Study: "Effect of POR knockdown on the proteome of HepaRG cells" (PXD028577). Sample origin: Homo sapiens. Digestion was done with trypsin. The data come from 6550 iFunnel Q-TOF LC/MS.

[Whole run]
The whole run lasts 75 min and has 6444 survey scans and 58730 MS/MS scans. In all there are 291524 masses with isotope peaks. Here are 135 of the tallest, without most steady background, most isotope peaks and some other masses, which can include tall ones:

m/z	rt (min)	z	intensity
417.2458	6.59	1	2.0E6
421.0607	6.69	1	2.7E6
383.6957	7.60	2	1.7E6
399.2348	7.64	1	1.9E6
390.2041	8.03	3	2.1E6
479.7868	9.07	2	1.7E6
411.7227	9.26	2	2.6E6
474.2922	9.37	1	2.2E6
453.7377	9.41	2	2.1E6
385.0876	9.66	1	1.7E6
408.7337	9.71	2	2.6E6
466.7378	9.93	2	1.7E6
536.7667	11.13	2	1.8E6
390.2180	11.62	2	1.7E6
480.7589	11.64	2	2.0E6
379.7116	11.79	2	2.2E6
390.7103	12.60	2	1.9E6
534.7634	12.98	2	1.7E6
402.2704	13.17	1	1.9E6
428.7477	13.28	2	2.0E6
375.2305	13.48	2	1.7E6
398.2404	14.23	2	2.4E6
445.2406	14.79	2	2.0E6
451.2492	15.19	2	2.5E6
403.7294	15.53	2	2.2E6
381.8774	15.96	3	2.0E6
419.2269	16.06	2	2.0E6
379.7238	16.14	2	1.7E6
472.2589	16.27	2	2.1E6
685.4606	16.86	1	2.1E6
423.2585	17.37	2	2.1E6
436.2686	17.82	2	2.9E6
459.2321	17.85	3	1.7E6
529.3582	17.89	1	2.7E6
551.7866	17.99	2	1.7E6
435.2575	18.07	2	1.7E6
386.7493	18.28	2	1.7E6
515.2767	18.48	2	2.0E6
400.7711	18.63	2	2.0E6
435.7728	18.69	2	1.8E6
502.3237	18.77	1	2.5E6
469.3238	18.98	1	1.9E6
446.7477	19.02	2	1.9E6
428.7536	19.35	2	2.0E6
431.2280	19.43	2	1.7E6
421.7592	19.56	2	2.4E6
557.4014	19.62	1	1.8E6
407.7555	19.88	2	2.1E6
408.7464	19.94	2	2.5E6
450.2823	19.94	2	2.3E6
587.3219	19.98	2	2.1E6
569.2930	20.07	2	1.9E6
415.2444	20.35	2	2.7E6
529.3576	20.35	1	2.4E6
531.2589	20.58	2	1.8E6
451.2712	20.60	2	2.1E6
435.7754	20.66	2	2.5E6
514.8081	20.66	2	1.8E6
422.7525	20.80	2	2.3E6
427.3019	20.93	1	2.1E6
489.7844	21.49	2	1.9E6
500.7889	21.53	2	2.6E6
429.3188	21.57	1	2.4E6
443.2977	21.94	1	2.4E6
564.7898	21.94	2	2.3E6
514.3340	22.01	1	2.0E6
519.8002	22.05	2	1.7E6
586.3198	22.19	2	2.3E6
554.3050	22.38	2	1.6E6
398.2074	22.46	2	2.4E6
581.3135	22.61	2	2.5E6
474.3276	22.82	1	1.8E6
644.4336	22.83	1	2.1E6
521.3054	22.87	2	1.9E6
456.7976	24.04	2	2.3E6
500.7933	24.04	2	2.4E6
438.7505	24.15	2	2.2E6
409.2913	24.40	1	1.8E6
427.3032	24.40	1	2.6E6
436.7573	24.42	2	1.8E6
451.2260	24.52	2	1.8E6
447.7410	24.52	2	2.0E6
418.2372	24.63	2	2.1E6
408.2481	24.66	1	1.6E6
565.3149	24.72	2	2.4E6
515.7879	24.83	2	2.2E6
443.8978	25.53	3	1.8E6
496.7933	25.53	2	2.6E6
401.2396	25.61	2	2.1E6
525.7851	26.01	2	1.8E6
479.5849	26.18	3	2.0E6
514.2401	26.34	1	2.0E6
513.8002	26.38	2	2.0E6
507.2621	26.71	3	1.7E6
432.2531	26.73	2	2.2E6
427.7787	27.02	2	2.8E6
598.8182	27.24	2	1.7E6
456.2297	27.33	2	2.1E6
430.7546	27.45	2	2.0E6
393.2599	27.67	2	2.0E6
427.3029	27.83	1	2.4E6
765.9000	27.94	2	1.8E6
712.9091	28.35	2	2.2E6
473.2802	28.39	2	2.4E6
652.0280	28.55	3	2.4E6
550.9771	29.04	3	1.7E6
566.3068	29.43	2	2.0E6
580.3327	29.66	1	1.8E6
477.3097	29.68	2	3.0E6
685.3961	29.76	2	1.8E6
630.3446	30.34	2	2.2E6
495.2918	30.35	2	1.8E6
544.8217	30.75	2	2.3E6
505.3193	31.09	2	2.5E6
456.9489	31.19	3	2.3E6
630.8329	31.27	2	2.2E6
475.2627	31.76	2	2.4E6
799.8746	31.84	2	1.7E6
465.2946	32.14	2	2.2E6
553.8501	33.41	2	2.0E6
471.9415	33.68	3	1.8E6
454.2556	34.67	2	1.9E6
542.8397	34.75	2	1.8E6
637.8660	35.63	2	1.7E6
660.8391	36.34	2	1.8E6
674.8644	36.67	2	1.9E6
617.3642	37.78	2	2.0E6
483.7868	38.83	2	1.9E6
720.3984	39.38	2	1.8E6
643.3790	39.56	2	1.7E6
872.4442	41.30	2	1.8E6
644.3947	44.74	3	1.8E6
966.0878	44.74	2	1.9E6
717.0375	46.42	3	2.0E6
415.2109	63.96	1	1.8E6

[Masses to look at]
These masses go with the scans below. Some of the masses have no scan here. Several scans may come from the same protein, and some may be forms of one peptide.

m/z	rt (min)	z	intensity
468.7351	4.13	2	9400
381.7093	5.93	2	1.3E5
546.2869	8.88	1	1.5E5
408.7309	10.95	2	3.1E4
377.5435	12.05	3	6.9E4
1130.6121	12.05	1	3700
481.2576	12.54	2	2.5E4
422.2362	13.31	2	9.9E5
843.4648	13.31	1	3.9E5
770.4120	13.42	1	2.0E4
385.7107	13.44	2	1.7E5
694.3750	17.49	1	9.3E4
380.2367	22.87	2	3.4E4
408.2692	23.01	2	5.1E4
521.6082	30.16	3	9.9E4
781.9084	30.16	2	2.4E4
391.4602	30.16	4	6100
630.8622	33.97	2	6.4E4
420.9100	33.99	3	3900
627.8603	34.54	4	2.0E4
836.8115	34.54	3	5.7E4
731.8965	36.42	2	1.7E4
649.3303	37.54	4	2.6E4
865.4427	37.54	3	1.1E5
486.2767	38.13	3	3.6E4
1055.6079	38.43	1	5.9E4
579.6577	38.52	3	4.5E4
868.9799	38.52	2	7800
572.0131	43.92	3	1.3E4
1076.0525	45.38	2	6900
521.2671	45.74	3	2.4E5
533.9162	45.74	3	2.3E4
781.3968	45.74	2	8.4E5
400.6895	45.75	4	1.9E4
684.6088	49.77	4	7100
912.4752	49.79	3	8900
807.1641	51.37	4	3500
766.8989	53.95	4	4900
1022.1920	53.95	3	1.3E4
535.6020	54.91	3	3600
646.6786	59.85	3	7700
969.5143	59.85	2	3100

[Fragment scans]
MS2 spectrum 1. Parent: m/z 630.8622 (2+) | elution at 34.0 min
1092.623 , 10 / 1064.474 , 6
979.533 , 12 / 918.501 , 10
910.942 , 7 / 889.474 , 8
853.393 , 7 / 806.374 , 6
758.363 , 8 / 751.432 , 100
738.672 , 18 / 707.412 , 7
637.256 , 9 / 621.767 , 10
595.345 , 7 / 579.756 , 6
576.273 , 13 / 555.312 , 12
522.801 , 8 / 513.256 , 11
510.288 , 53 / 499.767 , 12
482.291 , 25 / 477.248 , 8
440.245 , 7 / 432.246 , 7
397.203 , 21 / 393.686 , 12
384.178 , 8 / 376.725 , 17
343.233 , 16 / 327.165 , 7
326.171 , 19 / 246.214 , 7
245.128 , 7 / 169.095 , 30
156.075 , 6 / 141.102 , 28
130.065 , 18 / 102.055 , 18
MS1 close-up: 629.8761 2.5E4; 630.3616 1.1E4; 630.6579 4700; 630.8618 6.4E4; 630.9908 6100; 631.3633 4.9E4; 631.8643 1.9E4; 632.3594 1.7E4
Shortlist:
#1 APLDIPVPDPVK, probability 0.99
Peaks accounted for: a2 141.102, b2 169.095, internal PLD 326.171, y3 343.233, b4 397.203, y4-18 440.245, b5 510.288, y5 555.312, y11^2 595.345, y7 751.432, b9 918.501, y9 979.533, y10 1092.623

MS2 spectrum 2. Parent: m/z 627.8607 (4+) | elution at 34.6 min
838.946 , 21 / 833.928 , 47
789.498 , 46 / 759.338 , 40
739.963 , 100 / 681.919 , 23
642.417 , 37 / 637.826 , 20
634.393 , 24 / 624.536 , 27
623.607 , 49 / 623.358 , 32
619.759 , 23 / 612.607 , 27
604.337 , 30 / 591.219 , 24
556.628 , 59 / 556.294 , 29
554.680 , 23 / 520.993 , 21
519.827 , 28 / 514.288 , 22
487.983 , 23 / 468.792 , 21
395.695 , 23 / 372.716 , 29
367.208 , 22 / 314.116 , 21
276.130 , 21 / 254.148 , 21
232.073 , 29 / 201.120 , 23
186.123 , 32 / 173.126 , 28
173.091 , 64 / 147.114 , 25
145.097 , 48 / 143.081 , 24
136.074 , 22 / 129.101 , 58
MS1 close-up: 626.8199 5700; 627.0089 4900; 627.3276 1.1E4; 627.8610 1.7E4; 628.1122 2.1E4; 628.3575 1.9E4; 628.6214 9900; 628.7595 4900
Shortlist:
#1 TAAC(+57.02)LAAGNTVVIKPAQVTPLTALK, probability 0.60
Peaks accounted for: y1-18 129.101, a2 145.097, y1 147.114, b2 173.091, precursor-18^4 623.358, precursor-17^4 623.607, y6 642.417, y13-17^2 681.919, y14^2 739.963, y15^2 789.498

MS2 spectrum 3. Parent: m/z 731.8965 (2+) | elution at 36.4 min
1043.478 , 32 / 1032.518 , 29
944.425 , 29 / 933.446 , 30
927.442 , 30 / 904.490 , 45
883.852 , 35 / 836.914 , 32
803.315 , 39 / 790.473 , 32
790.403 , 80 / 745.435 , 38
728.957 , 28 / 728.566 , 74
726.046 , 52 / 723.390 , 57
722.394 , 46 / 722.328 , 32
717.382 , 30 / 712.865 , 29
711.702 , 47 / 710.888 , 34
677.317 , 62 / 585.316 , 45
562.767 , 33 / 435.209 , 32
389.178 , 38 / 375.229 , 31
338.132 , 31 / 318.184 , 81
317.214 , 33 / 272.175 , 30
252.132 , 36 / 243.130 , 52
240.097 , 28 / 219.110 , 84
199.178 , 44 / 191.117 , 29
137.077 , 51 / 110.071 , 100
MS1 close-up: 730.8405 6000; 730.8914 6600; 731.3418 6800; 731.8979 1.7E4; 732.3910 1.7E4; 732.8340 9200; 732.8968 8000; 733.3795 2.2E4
Shortlist:
#1 FAVLEILNNSSQK, probability 0.90
Peaks accounted for: a2 191.117, b2 219.110, b3 318.184, y6 677.317, precursor-17^2 723.390, y7 790.403, y9 1032.518

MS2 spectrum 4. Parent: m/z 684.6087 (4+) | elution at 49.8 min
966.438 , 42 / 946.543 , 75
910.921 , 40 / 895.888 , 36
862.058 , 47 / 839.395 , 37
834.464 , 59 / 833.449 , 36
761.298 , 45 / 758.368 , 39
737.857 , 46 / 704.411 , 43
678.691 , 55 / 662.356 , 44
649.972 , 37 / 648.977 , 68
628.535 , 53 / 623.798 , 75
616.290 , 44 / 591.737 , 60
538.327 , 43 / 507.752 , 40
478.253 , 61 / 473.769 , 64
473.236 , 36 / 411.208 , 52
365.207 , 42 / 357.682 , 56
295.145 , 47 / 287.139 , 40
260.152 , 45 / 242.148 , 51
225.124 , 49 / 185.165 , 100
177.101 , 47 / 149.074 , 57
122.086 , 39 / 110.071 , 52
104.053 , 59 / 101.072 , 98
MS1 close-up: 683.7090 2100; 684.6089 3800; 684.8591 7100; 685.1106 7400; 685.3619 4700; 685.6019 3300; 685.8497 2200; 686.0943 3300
Shortlist:
#1 (+43.01)-VIGMHYFSPVDKMQLLEIITTEK, probability 0.25
#2 VIGMHYFSPVDK(+43.01)MQLLEIITTEK, probability 0.15
The site of the modification is ambiguous.
Fragments explained for the leading candidate: imm. Q 101.072, imm. M 104.053, imm. H 110.071, b12^3 473.236, y8^2 473.769, y4 478.253, y6 704.411, y7 833.449, y8 946.543

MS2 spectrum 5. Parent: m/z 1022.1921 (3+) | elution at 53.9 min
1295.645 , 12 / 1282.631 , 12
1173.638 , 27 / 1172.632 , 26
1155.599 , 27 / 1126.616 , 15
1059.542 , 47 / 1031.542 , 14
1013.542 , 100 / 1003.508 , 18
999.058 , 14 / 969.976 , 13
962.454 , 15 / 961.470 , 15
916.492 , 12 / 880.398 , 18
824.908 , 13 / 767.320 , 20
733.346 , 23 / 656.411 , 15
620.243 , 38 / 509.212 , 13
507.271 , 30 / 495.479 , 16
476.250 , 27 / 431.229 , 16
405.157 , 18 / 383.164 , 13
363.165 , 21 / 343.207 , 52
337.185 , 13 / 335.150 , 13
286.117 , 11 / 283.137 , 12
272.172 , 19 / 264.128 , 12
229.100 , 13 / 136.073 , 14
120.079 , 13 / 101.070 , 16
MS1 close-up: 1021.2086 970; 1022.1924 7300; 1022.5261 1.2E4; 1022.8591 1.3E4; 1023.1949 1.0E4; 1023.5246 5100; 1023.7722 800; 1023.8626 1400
Shortlist:
#1 YQALGAELNVLPFC(+57.02)SQFIPMEIISAPR, probability 0.90
Peaks accounted for: imm. Q 101.070, imm. F 120.079, imm. Y 136.073, internal PM 229.100, y2 272.172, y3 343.207, b3 363.165, internal PFC(+57.02) 405.157, b4 476.250, y9^2 507.271, internal PFC(+57.02)SQ 620.243, y6 656.411, b7 733.346, internal PFC(+57.02)SQF 767.320, y14^2 824.908, y8 916.492, y17^2 1003.508, y9 1013.542, a10 1031.542, b10 1059.542, y10 1126.616, b11-17 1155.599, b11 1172.632, b11 iso1 1173.638

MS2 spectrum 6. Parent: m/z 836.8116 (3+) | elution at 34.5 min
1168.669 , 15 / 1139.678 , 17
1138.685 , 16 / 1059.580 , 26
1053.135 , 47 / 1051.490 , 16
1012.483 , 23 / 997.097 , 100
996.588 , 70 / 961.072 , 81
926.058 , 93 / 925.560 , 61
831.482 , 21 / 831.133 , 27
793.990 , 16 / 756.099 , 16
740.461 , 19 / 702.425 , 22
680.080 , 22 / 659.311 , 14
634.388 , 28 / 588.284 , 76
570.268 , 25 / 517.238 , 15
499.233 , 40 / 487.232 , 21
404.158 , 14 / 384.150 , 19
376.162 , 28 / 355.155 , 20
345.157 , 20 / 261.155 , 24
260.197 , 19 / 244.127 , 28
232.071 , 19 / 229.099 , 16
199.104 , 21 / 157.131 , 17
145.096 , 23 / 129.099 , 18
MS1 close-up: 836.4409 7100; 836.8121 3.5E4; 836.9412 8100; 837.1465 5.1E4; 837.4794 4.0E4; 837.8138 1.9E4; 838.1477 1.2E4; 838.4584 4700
Shortlist:
#1 TAAC(+57.02)LAAGNTVVIKPAQVTPLTALK, probability 0.90
Peaks accounted for: a2 145.096, b3 244.127, y2 260.197, internal AC(+57.02)L 345.157, a4 376.162, b4 404.158, b5-18 499.233, b5 517.238, b6-18 570.268, b6 588.284, b7 659.311, precursor-17^3 831.133, y18^2 925.560, y18^2 iso1 926.058, y19^2 961.072, y20^2 996.588, y20^2 iso1 997.097, b11-18 1012.483, y21^2 1053.135, y11 1138.685, y23^2 1168.669

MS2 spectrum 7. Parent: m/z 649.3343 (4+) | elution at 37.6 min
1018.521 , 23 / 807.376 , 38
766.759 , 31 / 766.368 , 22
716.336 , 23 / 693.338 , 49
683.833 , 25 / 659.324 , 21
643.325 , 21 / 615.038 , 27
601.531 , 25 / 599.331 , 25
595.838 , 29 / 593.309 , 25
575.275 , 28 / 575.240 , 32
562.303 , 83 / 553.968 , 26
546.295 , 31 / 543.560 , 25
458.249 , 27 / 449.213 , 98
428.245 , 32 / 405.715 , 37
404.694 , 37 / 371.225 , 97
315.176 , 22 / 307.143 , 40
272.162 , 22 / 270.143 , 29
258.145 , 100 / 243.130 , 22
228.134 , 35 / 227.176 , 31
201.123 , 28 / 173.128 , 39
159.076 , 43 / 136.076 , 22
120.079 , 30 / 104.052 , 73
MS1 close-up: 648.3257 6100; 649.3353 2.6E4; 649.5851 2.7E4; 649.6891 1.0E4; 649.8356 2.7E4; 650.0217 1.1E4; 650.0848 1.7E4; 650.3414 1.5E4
Shortlist:
#1 SAVLISSKPGC(+57.02)FIAGADINMLAAC(+57.02)K, probability 0.90
Peaks accounted for: imm. M 104.052, imm. F 120.079, b2 159.076, internal IS-28 173.128, internal IS 201.123, internal LI 227.176, internal IN 228.134, b3 258.145, y2 307.143, b4 371.225, y4 449.213, y5 562.303, y6 693.338, y7 807.376

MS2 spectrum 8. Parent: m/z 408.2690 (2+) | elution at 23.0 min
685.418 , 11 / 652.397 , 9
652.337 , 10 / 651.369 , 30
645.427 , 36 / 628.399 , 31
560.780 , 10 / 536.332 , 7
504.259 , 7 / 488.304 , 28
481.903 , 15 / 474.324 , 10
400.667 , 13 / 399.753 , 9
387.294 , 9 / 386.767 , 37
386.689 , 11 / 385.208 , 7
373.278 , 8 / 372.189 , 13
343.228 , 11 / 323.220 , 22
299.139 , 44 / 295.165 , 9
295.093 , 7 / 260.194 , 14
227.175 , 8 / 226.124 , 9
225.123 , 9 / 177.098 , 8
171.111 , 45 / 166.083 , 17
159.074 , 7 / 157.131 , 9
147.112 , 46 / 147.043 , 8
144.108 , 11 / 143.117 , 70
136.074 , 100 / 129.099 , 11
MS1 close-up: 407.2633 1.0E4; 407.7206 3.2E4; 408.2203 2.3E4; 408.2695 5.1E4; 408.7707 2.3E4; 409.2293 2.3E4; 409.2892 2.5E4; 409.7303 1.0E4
Shortlist:
#1 GLK(+43.01)TILK, probability 0.90
Peaks accounted for: a2 143.117, y1 147.112, b2 171.111, y2 260.194, y5^2 323.220, y3 373.278, precursor-17^2 399.753, y4 474.324, y5-17 628.399, y5 645.427, b6-17 652.397

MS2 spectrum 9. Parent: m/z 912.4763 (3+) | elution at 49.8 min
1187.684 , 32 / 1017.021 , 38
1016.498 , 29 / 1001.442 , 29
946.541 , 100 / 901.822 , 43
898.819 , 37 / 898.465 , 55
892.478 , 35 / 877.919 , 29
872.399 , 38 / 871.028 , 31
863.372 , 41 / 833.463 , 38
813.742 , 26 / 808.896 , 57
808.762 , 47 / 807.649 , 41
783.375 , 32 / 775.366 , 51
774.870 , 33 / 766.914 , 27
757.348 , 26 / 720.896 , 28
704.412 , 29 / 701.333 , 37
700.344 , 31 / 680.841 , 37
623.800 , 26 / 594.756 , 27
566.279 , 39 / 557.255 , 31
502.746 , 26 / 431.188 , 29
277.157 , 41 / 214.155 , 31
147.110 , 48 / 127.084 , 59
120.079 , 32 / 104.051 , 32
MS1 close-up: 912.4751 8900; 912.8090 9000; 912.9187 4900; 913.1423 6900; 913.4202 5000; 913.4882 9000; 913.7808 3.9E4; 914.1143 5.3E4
Shortlist:
#1 VIGMHYFSPVDK(+43.01)MQLLEIITTEK, probability 0.30
#2 (+43.01)-VIGMHYFSPVDKMQLLEIITTEK, probability 0.05
The site of the modification is ambiguous.
Fragments explained for the leading candidate: imm. M 104.051, imm. F 120.079, y1 147.110, b10^2 566.279, b11^2 623.800, b12-18^2 700.344, b6 701.333, y6 704.412, b13^2 774.870, b13^2 iso1 775.366, y7 833.463, y15-17^2 892.478, y8 946.541, b17^2 1016.498, y10 1187.684

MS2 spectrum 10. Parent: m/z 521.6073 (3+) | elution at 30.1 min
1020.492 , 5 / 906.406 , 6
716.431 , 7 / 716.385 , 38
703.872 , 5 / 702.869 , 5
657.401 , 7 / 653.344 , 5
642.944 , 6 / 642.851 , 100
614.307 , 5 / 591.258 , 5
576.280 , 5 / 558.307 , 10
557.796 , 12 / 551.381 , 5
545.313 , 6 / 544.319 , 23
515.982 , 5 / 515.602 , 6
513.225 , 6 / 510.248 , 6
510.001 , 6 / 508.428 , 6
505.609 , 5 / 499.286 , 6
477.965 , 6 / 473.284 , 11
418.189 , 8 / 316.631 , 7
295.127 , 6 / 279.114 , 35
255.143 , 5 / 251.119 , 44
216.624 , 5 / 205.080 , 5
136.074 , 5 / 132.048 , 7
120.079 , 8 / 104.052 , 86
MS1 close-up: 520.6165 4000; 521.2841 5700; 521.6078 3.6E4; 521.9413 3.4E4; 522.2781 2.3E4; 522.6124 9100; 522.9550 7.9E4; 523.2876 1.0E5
Shortlist:
#1 MFGIDRDAIAQAVR, probability 0.99
Peaks accounted for: imm. M 104.052, imm. F 120.079, a2 251.119, b2 279.114, b7^2 418.189, y4 473.284, b9^2 510.248, precursor-18^3 515.602, y5 544.319, y10^2 557.796, y12^2 642.851, y6 657.401, y13^2 716.385, b8 906.406

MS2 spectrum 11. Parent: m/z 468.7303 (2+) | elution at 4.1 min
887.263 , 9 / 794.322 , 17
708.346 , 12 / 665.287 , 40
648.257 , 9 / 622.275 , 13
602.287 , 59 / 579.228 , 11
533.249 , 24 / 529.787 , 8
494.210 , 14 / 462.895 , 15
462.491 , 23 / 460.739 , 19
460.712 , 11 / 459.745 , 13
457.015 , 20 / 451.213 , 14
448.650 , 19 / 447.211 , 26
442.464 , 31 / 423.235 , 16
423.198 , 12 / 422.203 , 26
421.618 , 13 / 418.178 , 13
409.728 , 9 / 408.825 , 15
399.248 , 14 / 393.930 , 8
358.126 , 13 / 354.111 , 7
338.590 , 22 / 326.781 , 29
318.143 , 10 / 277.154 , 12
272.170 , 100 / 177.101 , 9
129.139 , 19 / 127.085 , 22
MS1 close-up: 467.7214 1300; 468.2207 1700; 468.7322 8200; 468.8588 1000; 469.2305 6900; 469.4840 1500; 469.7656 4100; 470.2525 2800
Shortlist:
#1 (+43.01)-YKSQDPR, probability 0.85
Peaks accounted for: y2 272.170, b2-17 318.143, b3 422.203, y5 602.287, b5-17 648.257, b5 665.287

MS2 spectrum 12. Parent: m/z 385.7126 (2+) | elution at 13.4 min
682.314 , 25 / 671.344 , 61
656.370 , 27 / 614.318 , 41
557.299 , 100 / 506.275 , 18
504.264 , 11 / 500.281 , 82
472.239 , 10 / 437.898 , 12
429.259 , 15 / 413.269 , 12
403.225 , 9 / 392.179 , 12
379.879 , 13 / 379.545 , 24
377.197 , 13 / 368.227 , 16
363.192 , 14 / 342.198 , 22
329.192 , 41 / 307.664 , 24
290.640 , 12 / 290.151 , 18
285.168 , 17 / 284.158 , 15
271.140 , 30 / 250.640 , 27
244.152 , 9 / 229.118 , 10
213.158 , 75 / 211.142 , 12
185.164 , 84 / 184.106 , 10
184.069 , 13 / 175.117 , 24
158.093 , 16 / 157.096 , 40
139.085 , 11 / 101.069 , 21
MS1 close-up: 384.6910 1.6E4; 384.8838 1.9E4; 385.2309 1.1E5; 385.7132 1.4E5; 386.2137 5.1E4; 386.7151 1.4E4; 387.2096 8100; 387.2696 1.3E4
Shortlist:
#1 VGNPLDR, probability 0.99
Peaks accounted for: b2-18 139.085, b2 157.096, y1-17 158.093, y1 175.117, y4^2 250.640, b3 271.140, y2 290.151, y5^2 307.664, precursor-17^2 377.197, y3 403.225, y4 500.281, y5 614.318, y6 671.344
Apparently also in the isolation window: IVEVGPR, charge 2, m/z 385.23; its peaks: b2 213.158, y3 329.192, b3 342.198, y5 557.299, y6 656.370

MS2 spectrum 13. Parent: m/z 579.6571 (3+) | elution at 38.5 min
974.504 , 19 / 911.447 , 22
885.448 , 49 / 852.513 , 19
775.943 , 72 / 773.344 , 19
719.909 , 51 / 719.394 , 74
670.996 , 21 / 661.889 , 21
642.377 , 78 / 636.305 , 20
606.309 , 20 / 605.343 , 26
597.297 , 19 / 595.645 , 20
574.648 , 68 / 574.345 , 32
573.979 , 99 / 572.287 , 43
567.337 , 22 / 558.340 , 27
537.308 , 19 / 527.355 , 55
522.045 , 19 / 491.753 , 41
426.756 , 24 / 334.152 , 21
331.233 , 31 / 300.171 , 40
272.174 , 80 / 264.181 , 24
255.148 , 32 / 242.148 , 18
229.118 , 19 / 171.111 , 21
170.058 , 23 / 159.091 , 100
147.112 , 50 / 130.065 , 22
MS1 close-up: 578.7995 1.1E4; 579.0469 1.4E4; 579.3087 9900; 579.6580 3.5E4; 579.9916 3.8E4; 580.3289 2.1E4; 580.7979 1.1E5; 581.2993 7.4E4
Shortlist:
#1 WLDLKDNPLDPVLAK, probability 0.99
Peaks accounted for: y1 147.112, imm. W 159.091, internal LD 229.118, y5^2 264.181, a2 272.174, b2 300.171, y3 331.233, y8^2 426.756, b8^2 491.753, y5 527.355, precursor-17^3 573.979, b10-17^2 597.297, y11^2 605.343, y6 642.377, y12^2 661.889, y13^2 719.394, y14^2 775.943, y8 852.513, b7 885.448

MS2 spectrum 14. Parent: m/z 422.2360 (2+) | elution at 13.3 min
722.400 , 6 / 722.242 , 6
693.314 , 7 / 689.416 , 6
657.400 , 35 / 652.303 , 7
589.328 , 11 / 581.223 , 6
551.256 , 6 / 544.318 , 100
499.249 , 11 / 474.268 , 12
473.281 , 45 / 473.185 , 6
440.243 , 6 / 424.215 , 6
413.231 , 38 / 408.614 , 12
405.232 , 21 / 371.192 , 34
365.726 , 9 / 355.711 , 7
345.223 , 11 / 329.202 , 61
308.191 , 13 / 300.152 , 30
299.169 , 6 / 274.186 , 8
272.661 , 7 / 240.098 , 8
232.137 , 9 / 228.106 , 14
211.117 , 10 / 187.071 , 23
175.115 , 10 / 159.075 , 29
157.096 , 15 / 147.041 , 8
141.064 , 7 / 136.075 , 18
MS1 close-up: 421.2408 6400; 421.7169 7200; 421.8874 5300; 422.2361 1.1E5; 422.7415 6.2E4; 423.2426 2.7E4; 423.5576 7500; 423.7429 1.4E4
Relative to scan 10, the neutral mass is about 719.34 Da lighter. The peaks in common include that scan's y4, y5 and y6.
Shortlist:
#1 DAIAQAVR, probability 0.99
Peaks accounted for: a2 159.075, b2 187.071, y5^2 272.661, y2 274.186, internal QAV 299.169, b3 300.152, y6^2 329.202, y3 345.223, b4 371.192, precursor-18^2 413.231, y4 473.281, b5 499.249, y5 544.318, y6 657.400

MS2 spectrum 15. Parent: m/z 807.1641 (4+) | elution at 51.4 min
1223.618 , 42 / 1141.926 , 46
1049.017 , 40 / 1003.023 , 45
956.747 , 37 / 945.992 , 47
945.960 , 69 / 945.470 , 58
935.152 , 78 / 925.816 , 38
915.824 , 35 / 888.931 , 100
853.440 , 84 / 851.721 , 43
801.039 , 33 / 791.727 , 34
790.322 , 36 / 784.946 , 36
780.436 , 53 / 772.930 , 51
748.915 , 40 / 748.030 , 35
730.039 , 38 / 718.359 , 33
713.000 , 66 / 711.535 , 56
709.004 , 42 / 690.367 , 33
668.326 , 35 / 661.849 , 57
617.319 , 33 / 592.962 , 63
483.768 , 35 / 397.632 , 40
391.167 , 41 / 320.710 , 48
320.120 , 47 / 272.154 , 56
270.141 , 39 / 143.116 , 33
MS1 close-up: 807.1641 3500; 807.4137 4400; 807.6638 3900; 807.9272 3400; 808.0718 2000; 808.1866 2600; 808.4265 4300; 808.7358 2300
Shortlist:
#1 ESWHGKPLPK(+43.01)NMAEQIIQEIYSQIQSK, probability 0.15
#2 ESWHGK(+43.01)PLPKNMAEQIIQEIYSQIQSK, probability 0.05
#3 (+43.01)-ESWHGKPLPKNMAEQIIQEIYSQIQSK, probability 0.05
The site of the modification is ambiguous.
Fragments explained for the leading candidate: y8^2 483.768, b15^3 592.962, y6 690.367, y13-18^2 780.436, b20^3 791.727, y7 853.440, b15^2 888.931, b16^2 945.470, y16-18^2 945.992, y17-18^2 1003.023, y10 1223.618

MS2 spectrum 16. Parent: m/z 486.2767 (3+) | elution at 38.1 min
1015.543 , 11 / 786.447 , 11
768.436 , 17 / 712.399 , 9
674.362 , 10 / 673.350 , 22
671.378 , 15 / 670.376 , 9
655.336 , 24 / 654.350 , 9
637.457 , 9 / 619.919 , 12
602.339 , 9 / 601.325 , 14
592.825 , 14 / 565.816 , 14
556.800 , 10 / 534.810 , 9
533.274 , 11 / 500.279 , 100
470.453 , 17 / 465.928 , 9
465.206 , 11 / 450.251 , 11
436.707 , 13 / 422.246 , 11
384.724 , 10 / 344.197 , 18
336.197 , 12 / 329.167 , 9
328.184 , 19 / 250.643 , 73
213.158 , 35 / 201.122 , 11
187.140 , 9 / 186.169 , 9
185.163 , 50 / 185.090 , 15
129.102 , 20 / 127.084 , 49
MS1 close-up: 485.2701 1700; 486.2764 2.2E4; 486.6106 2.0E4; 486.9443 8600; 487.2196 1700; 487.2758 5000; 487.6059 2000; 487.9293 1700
Shortlist:
#1 VLDPFTIK(+43.01)PLDR, probability 0.40
Peaks accounted for: a2 185.163, b2 213.158, y4^2 250.643, b3 328.184, y5^2 336.197, y4 500.279, y9-17^2 556.800, y5-17 654.350, b6-18 655.336, y5 671.378, b6 673.350, y8-17 1015.543

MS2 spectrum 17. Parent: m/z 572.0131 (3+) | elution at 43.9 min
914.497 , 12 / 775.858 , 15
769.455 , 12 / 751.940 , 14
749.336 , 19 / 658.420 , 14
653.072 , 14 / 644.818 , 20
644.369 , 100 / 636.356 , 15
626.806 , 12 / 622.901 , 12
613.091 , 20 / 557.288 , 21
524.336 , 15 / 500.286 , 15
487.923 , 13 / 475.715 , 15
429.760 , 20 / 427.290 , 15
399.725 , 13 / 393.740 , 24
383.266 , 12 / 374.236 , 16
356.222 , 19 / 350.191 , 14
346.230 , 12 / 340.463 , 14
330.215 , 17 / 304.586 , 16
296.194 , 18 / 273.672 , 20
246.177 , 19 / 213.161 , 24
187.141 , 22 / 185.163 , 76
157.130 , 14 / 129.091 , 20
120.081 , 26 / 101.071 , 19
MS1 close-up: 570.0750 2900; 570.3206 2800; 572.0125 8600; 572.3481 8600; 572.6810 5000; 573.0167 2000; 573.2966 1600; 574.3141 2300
Shortlist:
#1 LVTLPVSFAQLK(+43.01)NLK, probability 0.20
#2 LVTLPVSFAQLKNLK(+43.01), probability 0.15
The site of the modification is ambiguous.
Fragments explained for the leading candidate: imm. Q 101.071, imm. F 120.081, a2 185.163, b2 213.161, b3-18 296.194, y3 374.236, y6^2 393.740, b4 427.290, b5 524.336, y11^2 644.369, y5 658.420, y6-17 769.455

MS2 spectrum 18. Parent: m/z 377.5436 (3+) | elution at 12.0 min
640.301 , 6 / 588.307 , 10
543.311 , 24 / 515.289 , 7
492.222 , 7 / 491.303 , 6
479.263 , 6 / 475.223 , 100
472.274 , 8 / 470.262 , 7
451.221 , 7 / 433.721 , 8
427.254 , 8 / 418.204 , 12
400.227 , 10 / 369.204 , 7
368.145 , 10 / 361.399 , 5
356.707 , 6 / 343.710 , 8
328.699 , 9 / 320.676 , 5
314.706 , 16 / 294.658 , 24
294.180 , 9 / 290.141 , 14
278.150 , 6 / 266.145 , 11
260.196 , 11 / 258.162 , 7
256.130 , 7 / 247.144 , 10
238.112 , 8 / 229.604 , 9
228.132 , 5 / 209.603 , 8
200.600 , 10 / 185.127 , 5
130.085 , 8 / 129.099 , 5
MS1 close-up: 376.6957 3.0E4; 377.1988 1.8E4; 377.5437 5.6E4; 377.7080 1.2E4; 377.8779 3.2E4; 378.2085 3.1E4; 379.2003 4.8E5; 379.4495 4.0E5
Shortlist:
#1 LATNTSAPDLK, probability 0.90
Peaks accounted for: y1-17 130.085, b2 185.127, y4-17^2 228.132, y2 260.196, y4 472.274, y5 543.311, b6 588.307

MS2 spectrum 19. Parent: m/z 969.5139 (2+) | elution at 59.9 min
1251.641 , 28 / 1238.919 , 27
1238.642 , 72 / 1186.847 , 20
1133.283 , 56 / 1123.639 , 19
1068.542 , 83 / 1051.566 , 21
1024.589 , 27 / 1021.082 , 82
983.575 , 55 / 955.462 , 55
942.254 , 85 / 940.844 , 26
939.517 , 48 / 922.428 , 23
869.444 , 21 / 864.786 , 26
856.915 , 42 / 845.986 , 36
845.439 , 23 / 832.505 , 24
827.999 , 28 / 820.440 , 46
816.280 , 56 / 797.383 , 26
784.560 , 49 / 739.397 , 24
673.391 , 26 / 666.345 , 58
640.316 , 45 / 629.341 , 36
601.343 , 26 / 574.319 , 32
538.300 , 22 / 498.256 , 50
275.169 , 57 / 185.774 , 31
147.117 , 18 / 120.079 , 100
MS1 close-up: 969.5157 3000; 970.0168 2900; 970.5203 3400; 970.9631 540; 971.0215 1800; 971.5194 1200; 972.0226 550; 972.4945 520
Shortlist:
#1 SIVSELAGLLSAMEYVQK, probability 0.90
Peaks accounted for: y2 275.169, b5-18 498.256, b6 629.341, y5 666.345, b8-18 739.397, y6 797.383, y16^2 869.444, y8 955.462, b10 983.575, y9 1068.542, b12-18 1123.639, y11 1238.642

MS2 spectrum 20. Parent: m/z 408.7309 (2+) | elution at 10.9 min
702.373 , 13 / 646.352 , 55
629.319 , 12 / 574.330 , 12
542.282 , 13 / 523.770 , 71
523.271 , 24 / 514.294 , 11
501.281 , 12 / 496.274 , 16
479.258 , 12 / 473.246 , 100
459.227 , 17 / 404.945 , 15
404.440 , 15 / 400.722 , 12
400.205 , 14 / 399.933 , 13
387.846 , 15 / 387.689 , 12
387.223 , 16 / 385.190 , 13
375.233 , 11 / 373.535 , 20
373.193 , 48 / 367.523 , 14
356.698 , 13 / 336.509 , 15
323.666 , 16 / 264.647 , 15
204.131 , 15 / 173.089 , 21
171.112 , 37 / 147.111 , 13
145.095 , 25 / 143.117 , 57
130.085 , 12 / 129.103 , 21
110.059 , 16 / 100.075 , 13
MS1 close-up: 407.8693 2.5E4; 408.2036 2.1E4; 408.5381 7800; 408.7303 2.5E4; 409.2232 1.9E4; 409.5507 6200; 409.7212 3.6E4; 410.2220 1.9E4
Shortlist: unknown

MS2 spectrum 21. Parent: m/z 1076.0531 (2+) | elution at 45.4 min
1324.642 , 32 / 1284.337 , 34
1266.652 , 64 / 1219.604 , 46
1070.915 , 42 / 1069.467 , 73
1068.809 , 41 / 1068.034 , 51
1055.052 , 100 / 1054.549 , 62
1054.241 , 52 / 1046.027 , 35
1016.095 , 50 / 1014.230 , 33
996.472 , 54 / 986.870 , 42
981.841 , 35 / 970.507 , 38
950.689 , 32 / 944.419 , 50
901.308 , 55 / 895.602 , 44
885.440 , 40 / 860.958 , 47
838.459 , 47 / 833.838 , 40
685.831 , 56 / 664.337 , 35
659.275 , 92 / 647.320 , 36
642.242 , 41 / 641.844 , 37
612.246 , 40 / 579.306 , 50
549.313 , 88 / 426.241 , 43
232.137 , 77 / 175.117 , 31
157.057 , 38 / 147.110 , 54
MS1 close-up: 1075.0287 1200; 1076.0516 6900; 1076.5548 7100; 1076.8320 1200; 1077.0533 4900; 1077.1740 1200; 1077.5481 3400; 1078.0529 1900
Shortlist:
#1 FGGGNPELLTQMVSK(+43.01)GFLGR, probability 0.30
Peaks accounted for: y1 175.117, y2 232.137, y5 549.313, b7-17 642.242, b7 659.275, b9 885.440, y11 1266.652

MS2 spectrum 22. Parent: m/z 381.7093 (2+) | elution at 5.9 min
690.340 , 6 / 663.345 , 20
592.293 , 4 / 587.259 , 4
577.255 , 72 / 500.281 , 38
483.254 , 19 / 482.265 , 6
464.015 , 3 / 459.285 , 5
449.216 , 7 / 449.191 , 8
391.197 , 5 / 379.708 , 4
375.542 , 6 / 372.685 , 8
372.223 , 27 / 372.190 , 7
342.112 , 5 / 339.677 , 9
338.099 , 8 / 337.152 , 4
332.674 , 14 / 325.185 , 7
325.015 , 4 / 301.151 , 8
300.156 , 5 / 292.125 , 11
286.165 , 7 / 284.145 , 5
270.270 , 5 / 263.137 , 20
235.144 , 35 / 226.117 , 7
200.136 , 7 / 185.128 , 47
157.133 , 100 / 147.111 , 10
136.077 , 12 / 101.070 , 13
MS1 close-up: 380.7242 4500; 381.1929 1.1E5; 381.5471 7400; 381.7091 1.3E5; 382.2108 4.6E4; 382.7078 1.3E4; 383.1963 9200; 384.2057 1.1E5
Shortlist:
#1 VYQGPAK, probability 0.99
Peaks accounted for: imm. Q 101.070, imm. Y 136.077, y1 147.111, internal GPA 226.117, a2 235.144, b2 263.137, y4 372.223, b3 391.197, y5-17 483.254, y5 500.281, y6 663.345

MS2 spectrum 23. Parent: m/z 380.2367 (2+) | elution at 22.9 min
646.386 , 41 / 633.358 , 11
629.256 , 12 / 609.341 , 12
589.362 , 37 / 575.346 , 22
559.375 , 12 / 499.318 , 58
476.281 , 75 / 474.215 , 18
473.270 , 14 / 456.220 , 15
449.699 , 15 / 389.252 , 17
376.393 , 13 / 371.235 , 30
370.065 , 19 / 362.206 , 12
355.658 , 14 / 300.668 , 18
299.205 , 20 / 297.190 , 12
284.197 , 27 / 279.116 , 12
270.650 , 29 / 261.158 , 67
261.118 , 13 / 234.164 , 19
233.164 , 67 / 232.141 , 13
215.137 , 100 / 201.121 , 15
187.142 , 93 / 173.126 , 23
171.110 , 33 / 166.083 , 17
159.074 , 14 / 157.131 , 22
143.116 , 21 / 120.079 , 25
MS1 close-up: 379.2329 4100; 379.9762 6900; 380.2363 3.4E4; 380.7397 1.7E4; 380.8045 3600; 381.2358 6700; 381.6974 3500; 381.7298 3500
Shortlist:
#1 LGISLTR, probability 0.45
#2 LGLSKNK, probability 0.15
The evidence is split between these peptides.
Fragments explained for the leading candidate: a2 143.116, b2 171.110, b3 284.197, b4 371.235, y3 389.252, y4 476.281, y5 589.362, y6 646.386

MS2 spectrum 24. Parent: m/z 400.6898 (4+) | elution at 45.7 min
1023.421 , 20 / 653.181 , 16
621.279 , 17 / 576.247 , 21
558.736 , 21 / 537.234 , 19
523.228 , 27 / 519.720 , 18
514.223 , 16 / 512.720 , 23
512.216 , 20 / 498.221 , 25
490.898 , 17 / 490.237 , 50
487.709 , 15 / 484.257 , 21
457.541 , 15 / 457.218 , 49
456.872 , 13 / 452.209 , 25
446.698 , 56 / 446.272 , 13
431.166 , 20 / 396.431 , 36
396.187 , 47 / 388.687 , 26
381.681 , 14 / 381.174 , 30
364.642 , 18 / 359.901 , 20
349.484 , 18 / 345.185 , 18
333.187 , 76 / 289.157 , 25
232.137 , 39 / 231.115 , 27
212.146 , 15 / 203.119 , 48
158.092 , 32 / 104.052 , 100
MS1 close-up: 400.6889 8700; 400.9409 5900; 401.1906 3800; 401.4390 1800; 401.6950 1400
Shortlist:
#1 MVGVPAALDMMLTGR and a calcium ion in place of two protons (+37.947 Da), position not fixed by the fragments, probability 0.90
Peaks accounted for: imm. M 104.052, y1-17 158.092, a2 203.119, b2 231.115, y2 232.137, y5^2 289.157, y3 333.187, precursor-18^4 396.187, precursor-17^4 396.431, y7^2 431.166, y4 446.272, b5 484.257, y8^2 487.709, y9-18^2 514.223, y9^2 523.228, y10^2 558.736, b10 1023.421

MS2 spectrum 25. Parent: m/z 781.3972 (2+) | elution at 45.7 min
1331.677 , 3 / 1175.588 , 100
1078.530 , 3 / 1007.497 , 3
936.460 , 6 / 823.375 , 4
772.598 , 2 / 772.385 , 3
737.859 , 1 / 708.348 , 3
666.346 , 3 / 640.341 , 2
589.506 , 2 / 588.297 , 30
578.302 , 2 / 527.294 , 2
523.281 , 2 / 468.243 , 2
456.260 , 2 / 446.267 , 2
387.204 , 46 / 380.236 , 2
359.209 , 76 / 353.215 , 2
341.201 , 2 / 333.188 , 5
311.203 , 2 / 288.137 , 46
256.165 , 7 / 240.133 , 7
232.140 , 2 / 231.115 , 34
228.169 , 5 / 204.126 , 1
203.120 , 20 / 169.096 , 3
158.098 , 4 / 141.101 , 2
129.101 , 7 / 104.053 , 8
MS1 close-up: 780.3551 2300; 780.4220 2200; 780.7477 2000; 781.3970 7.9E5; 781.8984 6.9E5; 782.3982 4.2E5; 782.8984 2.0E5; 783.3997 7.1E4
Compared with scan 24, the neutral mass is about 37.95 Da lighter. Recurring here: scan 24's b2, y2, y3 and y4.
Shortlist:
#1 MVGVPAALDMMLTGR, probability 0.99
Peaks accounted for: imm. M 104.053, internal PA-28 141.101, internal PA 169.096, a2 203.120, b2 231.115, y2 232.140, internal PAA 240.133, internal VGV 256.165, b3 288.137, y3 333.188, internal VGVP 353.215, a4 359.209, b4 387.204, y4 446.267, internal PAALD 468.243, y11^2 588.297, y13^2 666.346, y6 708.348, precursor-18^2 772.385, y7 823.375, y8 936.460, y9 1007.497, y10 1078.530, y11 1175.588, y13 1331.677

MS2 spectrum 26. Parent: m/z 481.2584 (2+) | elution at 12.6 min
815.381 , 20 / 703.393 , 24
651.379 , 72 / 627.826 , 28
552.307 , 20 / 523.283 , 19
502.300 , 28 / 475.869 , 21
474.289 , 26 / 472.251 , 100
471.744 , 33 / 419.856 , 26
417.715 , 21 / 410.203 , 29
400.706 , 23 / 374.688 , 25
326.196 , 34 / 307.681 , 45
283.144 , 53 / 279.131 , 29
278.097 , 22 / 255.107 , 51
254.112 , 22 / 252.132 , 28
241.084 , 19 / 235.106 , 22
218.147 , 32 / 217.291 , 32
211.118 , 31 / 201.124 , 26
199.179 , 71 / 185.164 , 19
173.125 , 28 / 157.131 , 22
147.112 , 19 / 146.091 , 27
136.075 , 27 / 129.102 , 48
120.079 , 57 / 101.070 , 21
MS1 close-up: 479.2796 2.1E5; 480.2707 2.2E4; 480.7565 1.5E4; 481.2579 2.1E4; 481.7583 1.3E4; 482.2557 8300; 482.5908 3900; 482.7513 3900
Shortlist:
#1 FYVYNKK, probability 0.85
Peaks accounted for: imm. F 120.079, y1-18 129.102, imm. Y 136.075, y1 147.112, a2 283.144, y5^2 326.196, b3 410.203, precursor-18^2 472.251, y4 552.307, y5 651.379

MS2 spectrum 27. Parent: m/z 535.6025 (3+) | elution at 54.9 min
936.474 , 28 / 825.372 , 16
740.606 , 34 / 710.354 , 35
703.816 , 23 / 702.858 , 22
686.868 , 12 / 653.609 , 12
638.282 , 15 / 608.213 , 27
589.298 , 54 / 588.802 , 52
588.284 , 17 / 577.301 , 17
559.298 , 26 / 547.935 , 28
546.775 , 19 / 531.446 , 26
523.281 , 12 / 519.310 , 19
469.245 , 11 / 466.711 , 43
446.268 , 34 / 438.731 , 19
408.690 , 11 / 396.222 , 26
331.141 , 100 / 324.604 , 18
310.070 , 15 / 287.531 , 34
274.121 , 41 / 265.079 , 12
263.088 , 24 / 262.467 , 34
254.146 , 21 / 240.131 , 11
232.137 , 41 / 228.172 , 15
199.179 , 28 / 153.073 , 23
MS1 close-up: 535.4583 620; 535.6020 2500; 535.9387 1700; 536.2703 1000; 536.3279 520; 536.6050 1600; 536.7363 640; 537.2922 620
Shortlist:
#1 (+43.01)-MVGVPAALDMMLTGR, probability 0.40
Peaks accounted for: y2 232.137, internal PAA 240.131, internal GVP 254.146, b2 274.121, b3 331.141, y4 446.268, y5-18 559.298, y5 577.301, y11^2 588.284, y8 936.474

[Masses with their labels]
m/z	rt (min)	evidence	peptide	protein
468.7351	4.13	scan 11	(+43.01)-YKSQDPR	TKT
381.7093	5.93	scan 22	VYQGPAK	HSD17B4
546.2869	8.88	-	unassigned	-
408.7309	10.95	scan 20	unassigned	-
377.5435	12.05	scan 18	LATNTSAPDLK	MAP4
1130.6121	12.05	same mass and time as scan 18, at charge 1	LATNTSAPDLK	MAP4
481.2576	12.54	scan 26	FYVYNKK	LACTB
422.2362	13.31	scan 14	DAIAQAVR	TKT
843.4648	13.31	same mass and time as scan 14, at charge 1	DAIAQAVR	TKT
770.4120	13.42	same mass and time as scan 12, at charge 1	VGNPLDR	ALDH1L1 (or a close relative)
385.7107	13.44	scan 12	VGNPLDR	ALDH1L1 (or a close relative)
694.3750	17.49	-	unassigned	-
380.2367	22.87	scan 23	LGISLTR (only a guess)	-
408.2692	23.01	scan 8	GLK(+43.01)TILK	HADHA (or a close relative)
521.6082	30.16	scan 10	MFGIDRDAIAQAVR	TKT
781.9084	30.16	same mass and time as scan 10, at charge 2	MFGIDRDAIAQAVR	TKT
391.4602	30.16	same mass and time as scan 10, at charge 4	MFGIDRDAIAQAVR	TKT
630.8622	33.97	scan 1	APLDIPVPDPVK	PSME1
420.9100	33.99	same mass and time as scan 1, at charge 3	APLDIPVPDPVK	PSME1
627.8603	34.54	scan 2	TAAC(+57.02)LAAGNTVVIKPAQVTPLTALK (uncertain)	ALDH1L1, if the peptide is right
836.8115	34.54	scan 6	TAAC(+57.02)LAAGNTVVIKPAQVTPLTALK	ALDH1L1
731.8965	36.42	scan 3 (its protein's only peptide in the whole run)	FAVLEILNNSSQK	CLRN3 (rests on one peptide)
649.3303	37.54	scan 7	SAVLISSKPGC(+57.02)FIAGADINMLAAC(+57.02)K	HADHA
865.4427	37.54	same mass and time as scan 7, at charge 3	SAVLISSKPGC(+57.02)FIAGADINMLAAC(+57.02)K	HADHA
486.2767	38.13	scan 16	VLDPFTIK(+43.01)PLDR (only a guess)	TKT, if the peptide is right
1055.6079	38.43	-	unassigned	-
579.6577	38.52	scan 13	WLDLKDNPLDPVLAK	LRRC59
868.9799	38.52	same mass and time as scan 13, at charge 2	WLDLKDNPLDPVLAK	LRRC59
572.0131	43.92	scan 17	LVTLPVSFAQLK(+43.01)NLK (only a guess)	LRRC59, if the peptide is right
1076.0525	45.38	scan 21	FGGGNPELLTQMVSK(+43.01)GFLGR (only a guess)	HADHA, if the peptide is right
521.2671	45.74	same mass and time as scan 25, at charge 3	MVGVPAALDMMLTGR	HADHA
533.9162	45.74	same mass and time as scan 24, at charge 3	MVGVPAALDMMLTGR and a calcium ion in place of two protons (+37.947 Da), position not fixed by the fragments	HADHA
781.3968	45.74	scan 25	MVGVPAALDMMLTGR	HADHA
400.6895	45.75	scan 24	MVGVPAALDMMLTGR and a calcium ion in place of two protons (+37.947 Da), position not fixed by the fragments	HADHA
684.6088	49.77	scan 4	(+43.01)-VIGMHYFSPVDKMQLLEIITTEK (only a guess)	HADHA, if the peptide is right
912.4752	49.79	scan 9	VIGMHYFSPVDK(+43.01)MQLLEIITTEK (only a guess)	HADHA, if the peptide is right
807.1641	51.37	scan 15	ESWHGKPLPK(+43.01)NMAEQIIQEIYSQIQSK (only a guess)	TKT, if the peptide is right
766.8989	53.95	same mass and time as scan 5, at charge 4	YQALGAELNVLPFC(+57.02)SQFIPMEIISAPR	ALDH1L1
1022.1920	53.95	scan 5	YQALGAELNVLPFC(+57.02)SQFIPMEIISAPR	ALDH1L1
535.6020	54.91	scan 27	(+43.01)-MVGVPAALDMMLTGR (only a guess)	HADHA, if the peptide is right
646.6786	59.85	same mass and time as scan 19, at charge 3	SIVSELAGLLSAMEYVQK	STAT3
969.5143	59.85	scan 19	SIVSELAGLLSAMEYVQK	STAT3

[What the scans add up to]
- Scans 5, 6 and 12: 3 peptides of Cytosolic 10-formyltetrahydrofolate dehydrogenase (ALDH1L1, O75891). These scans cover residues 73-99, 584-608 and 736-742 of its 902 residues. 1 of the peptides could also come from a close relative. Scan 2 may belong here too.
- Scans 7, 8, 24 and 25: 3 peptides of Trifunctional enzyme subunit alpha, mitochondrial (HADHA, P40939). These scans cover residues 87-111, 191-205 and 384-390 of its 763 residues. 1 of the peptides could also come from a close relative. Scans 4, 9, 21 and 27 may belong here too.
- Scans 10, 11 and 14: 3 peptides of Transketolase (TKT, P29401). These scans cover residues 58-64 and 604-617 of its 623 residues. Scans 15 and 16 may belong here too.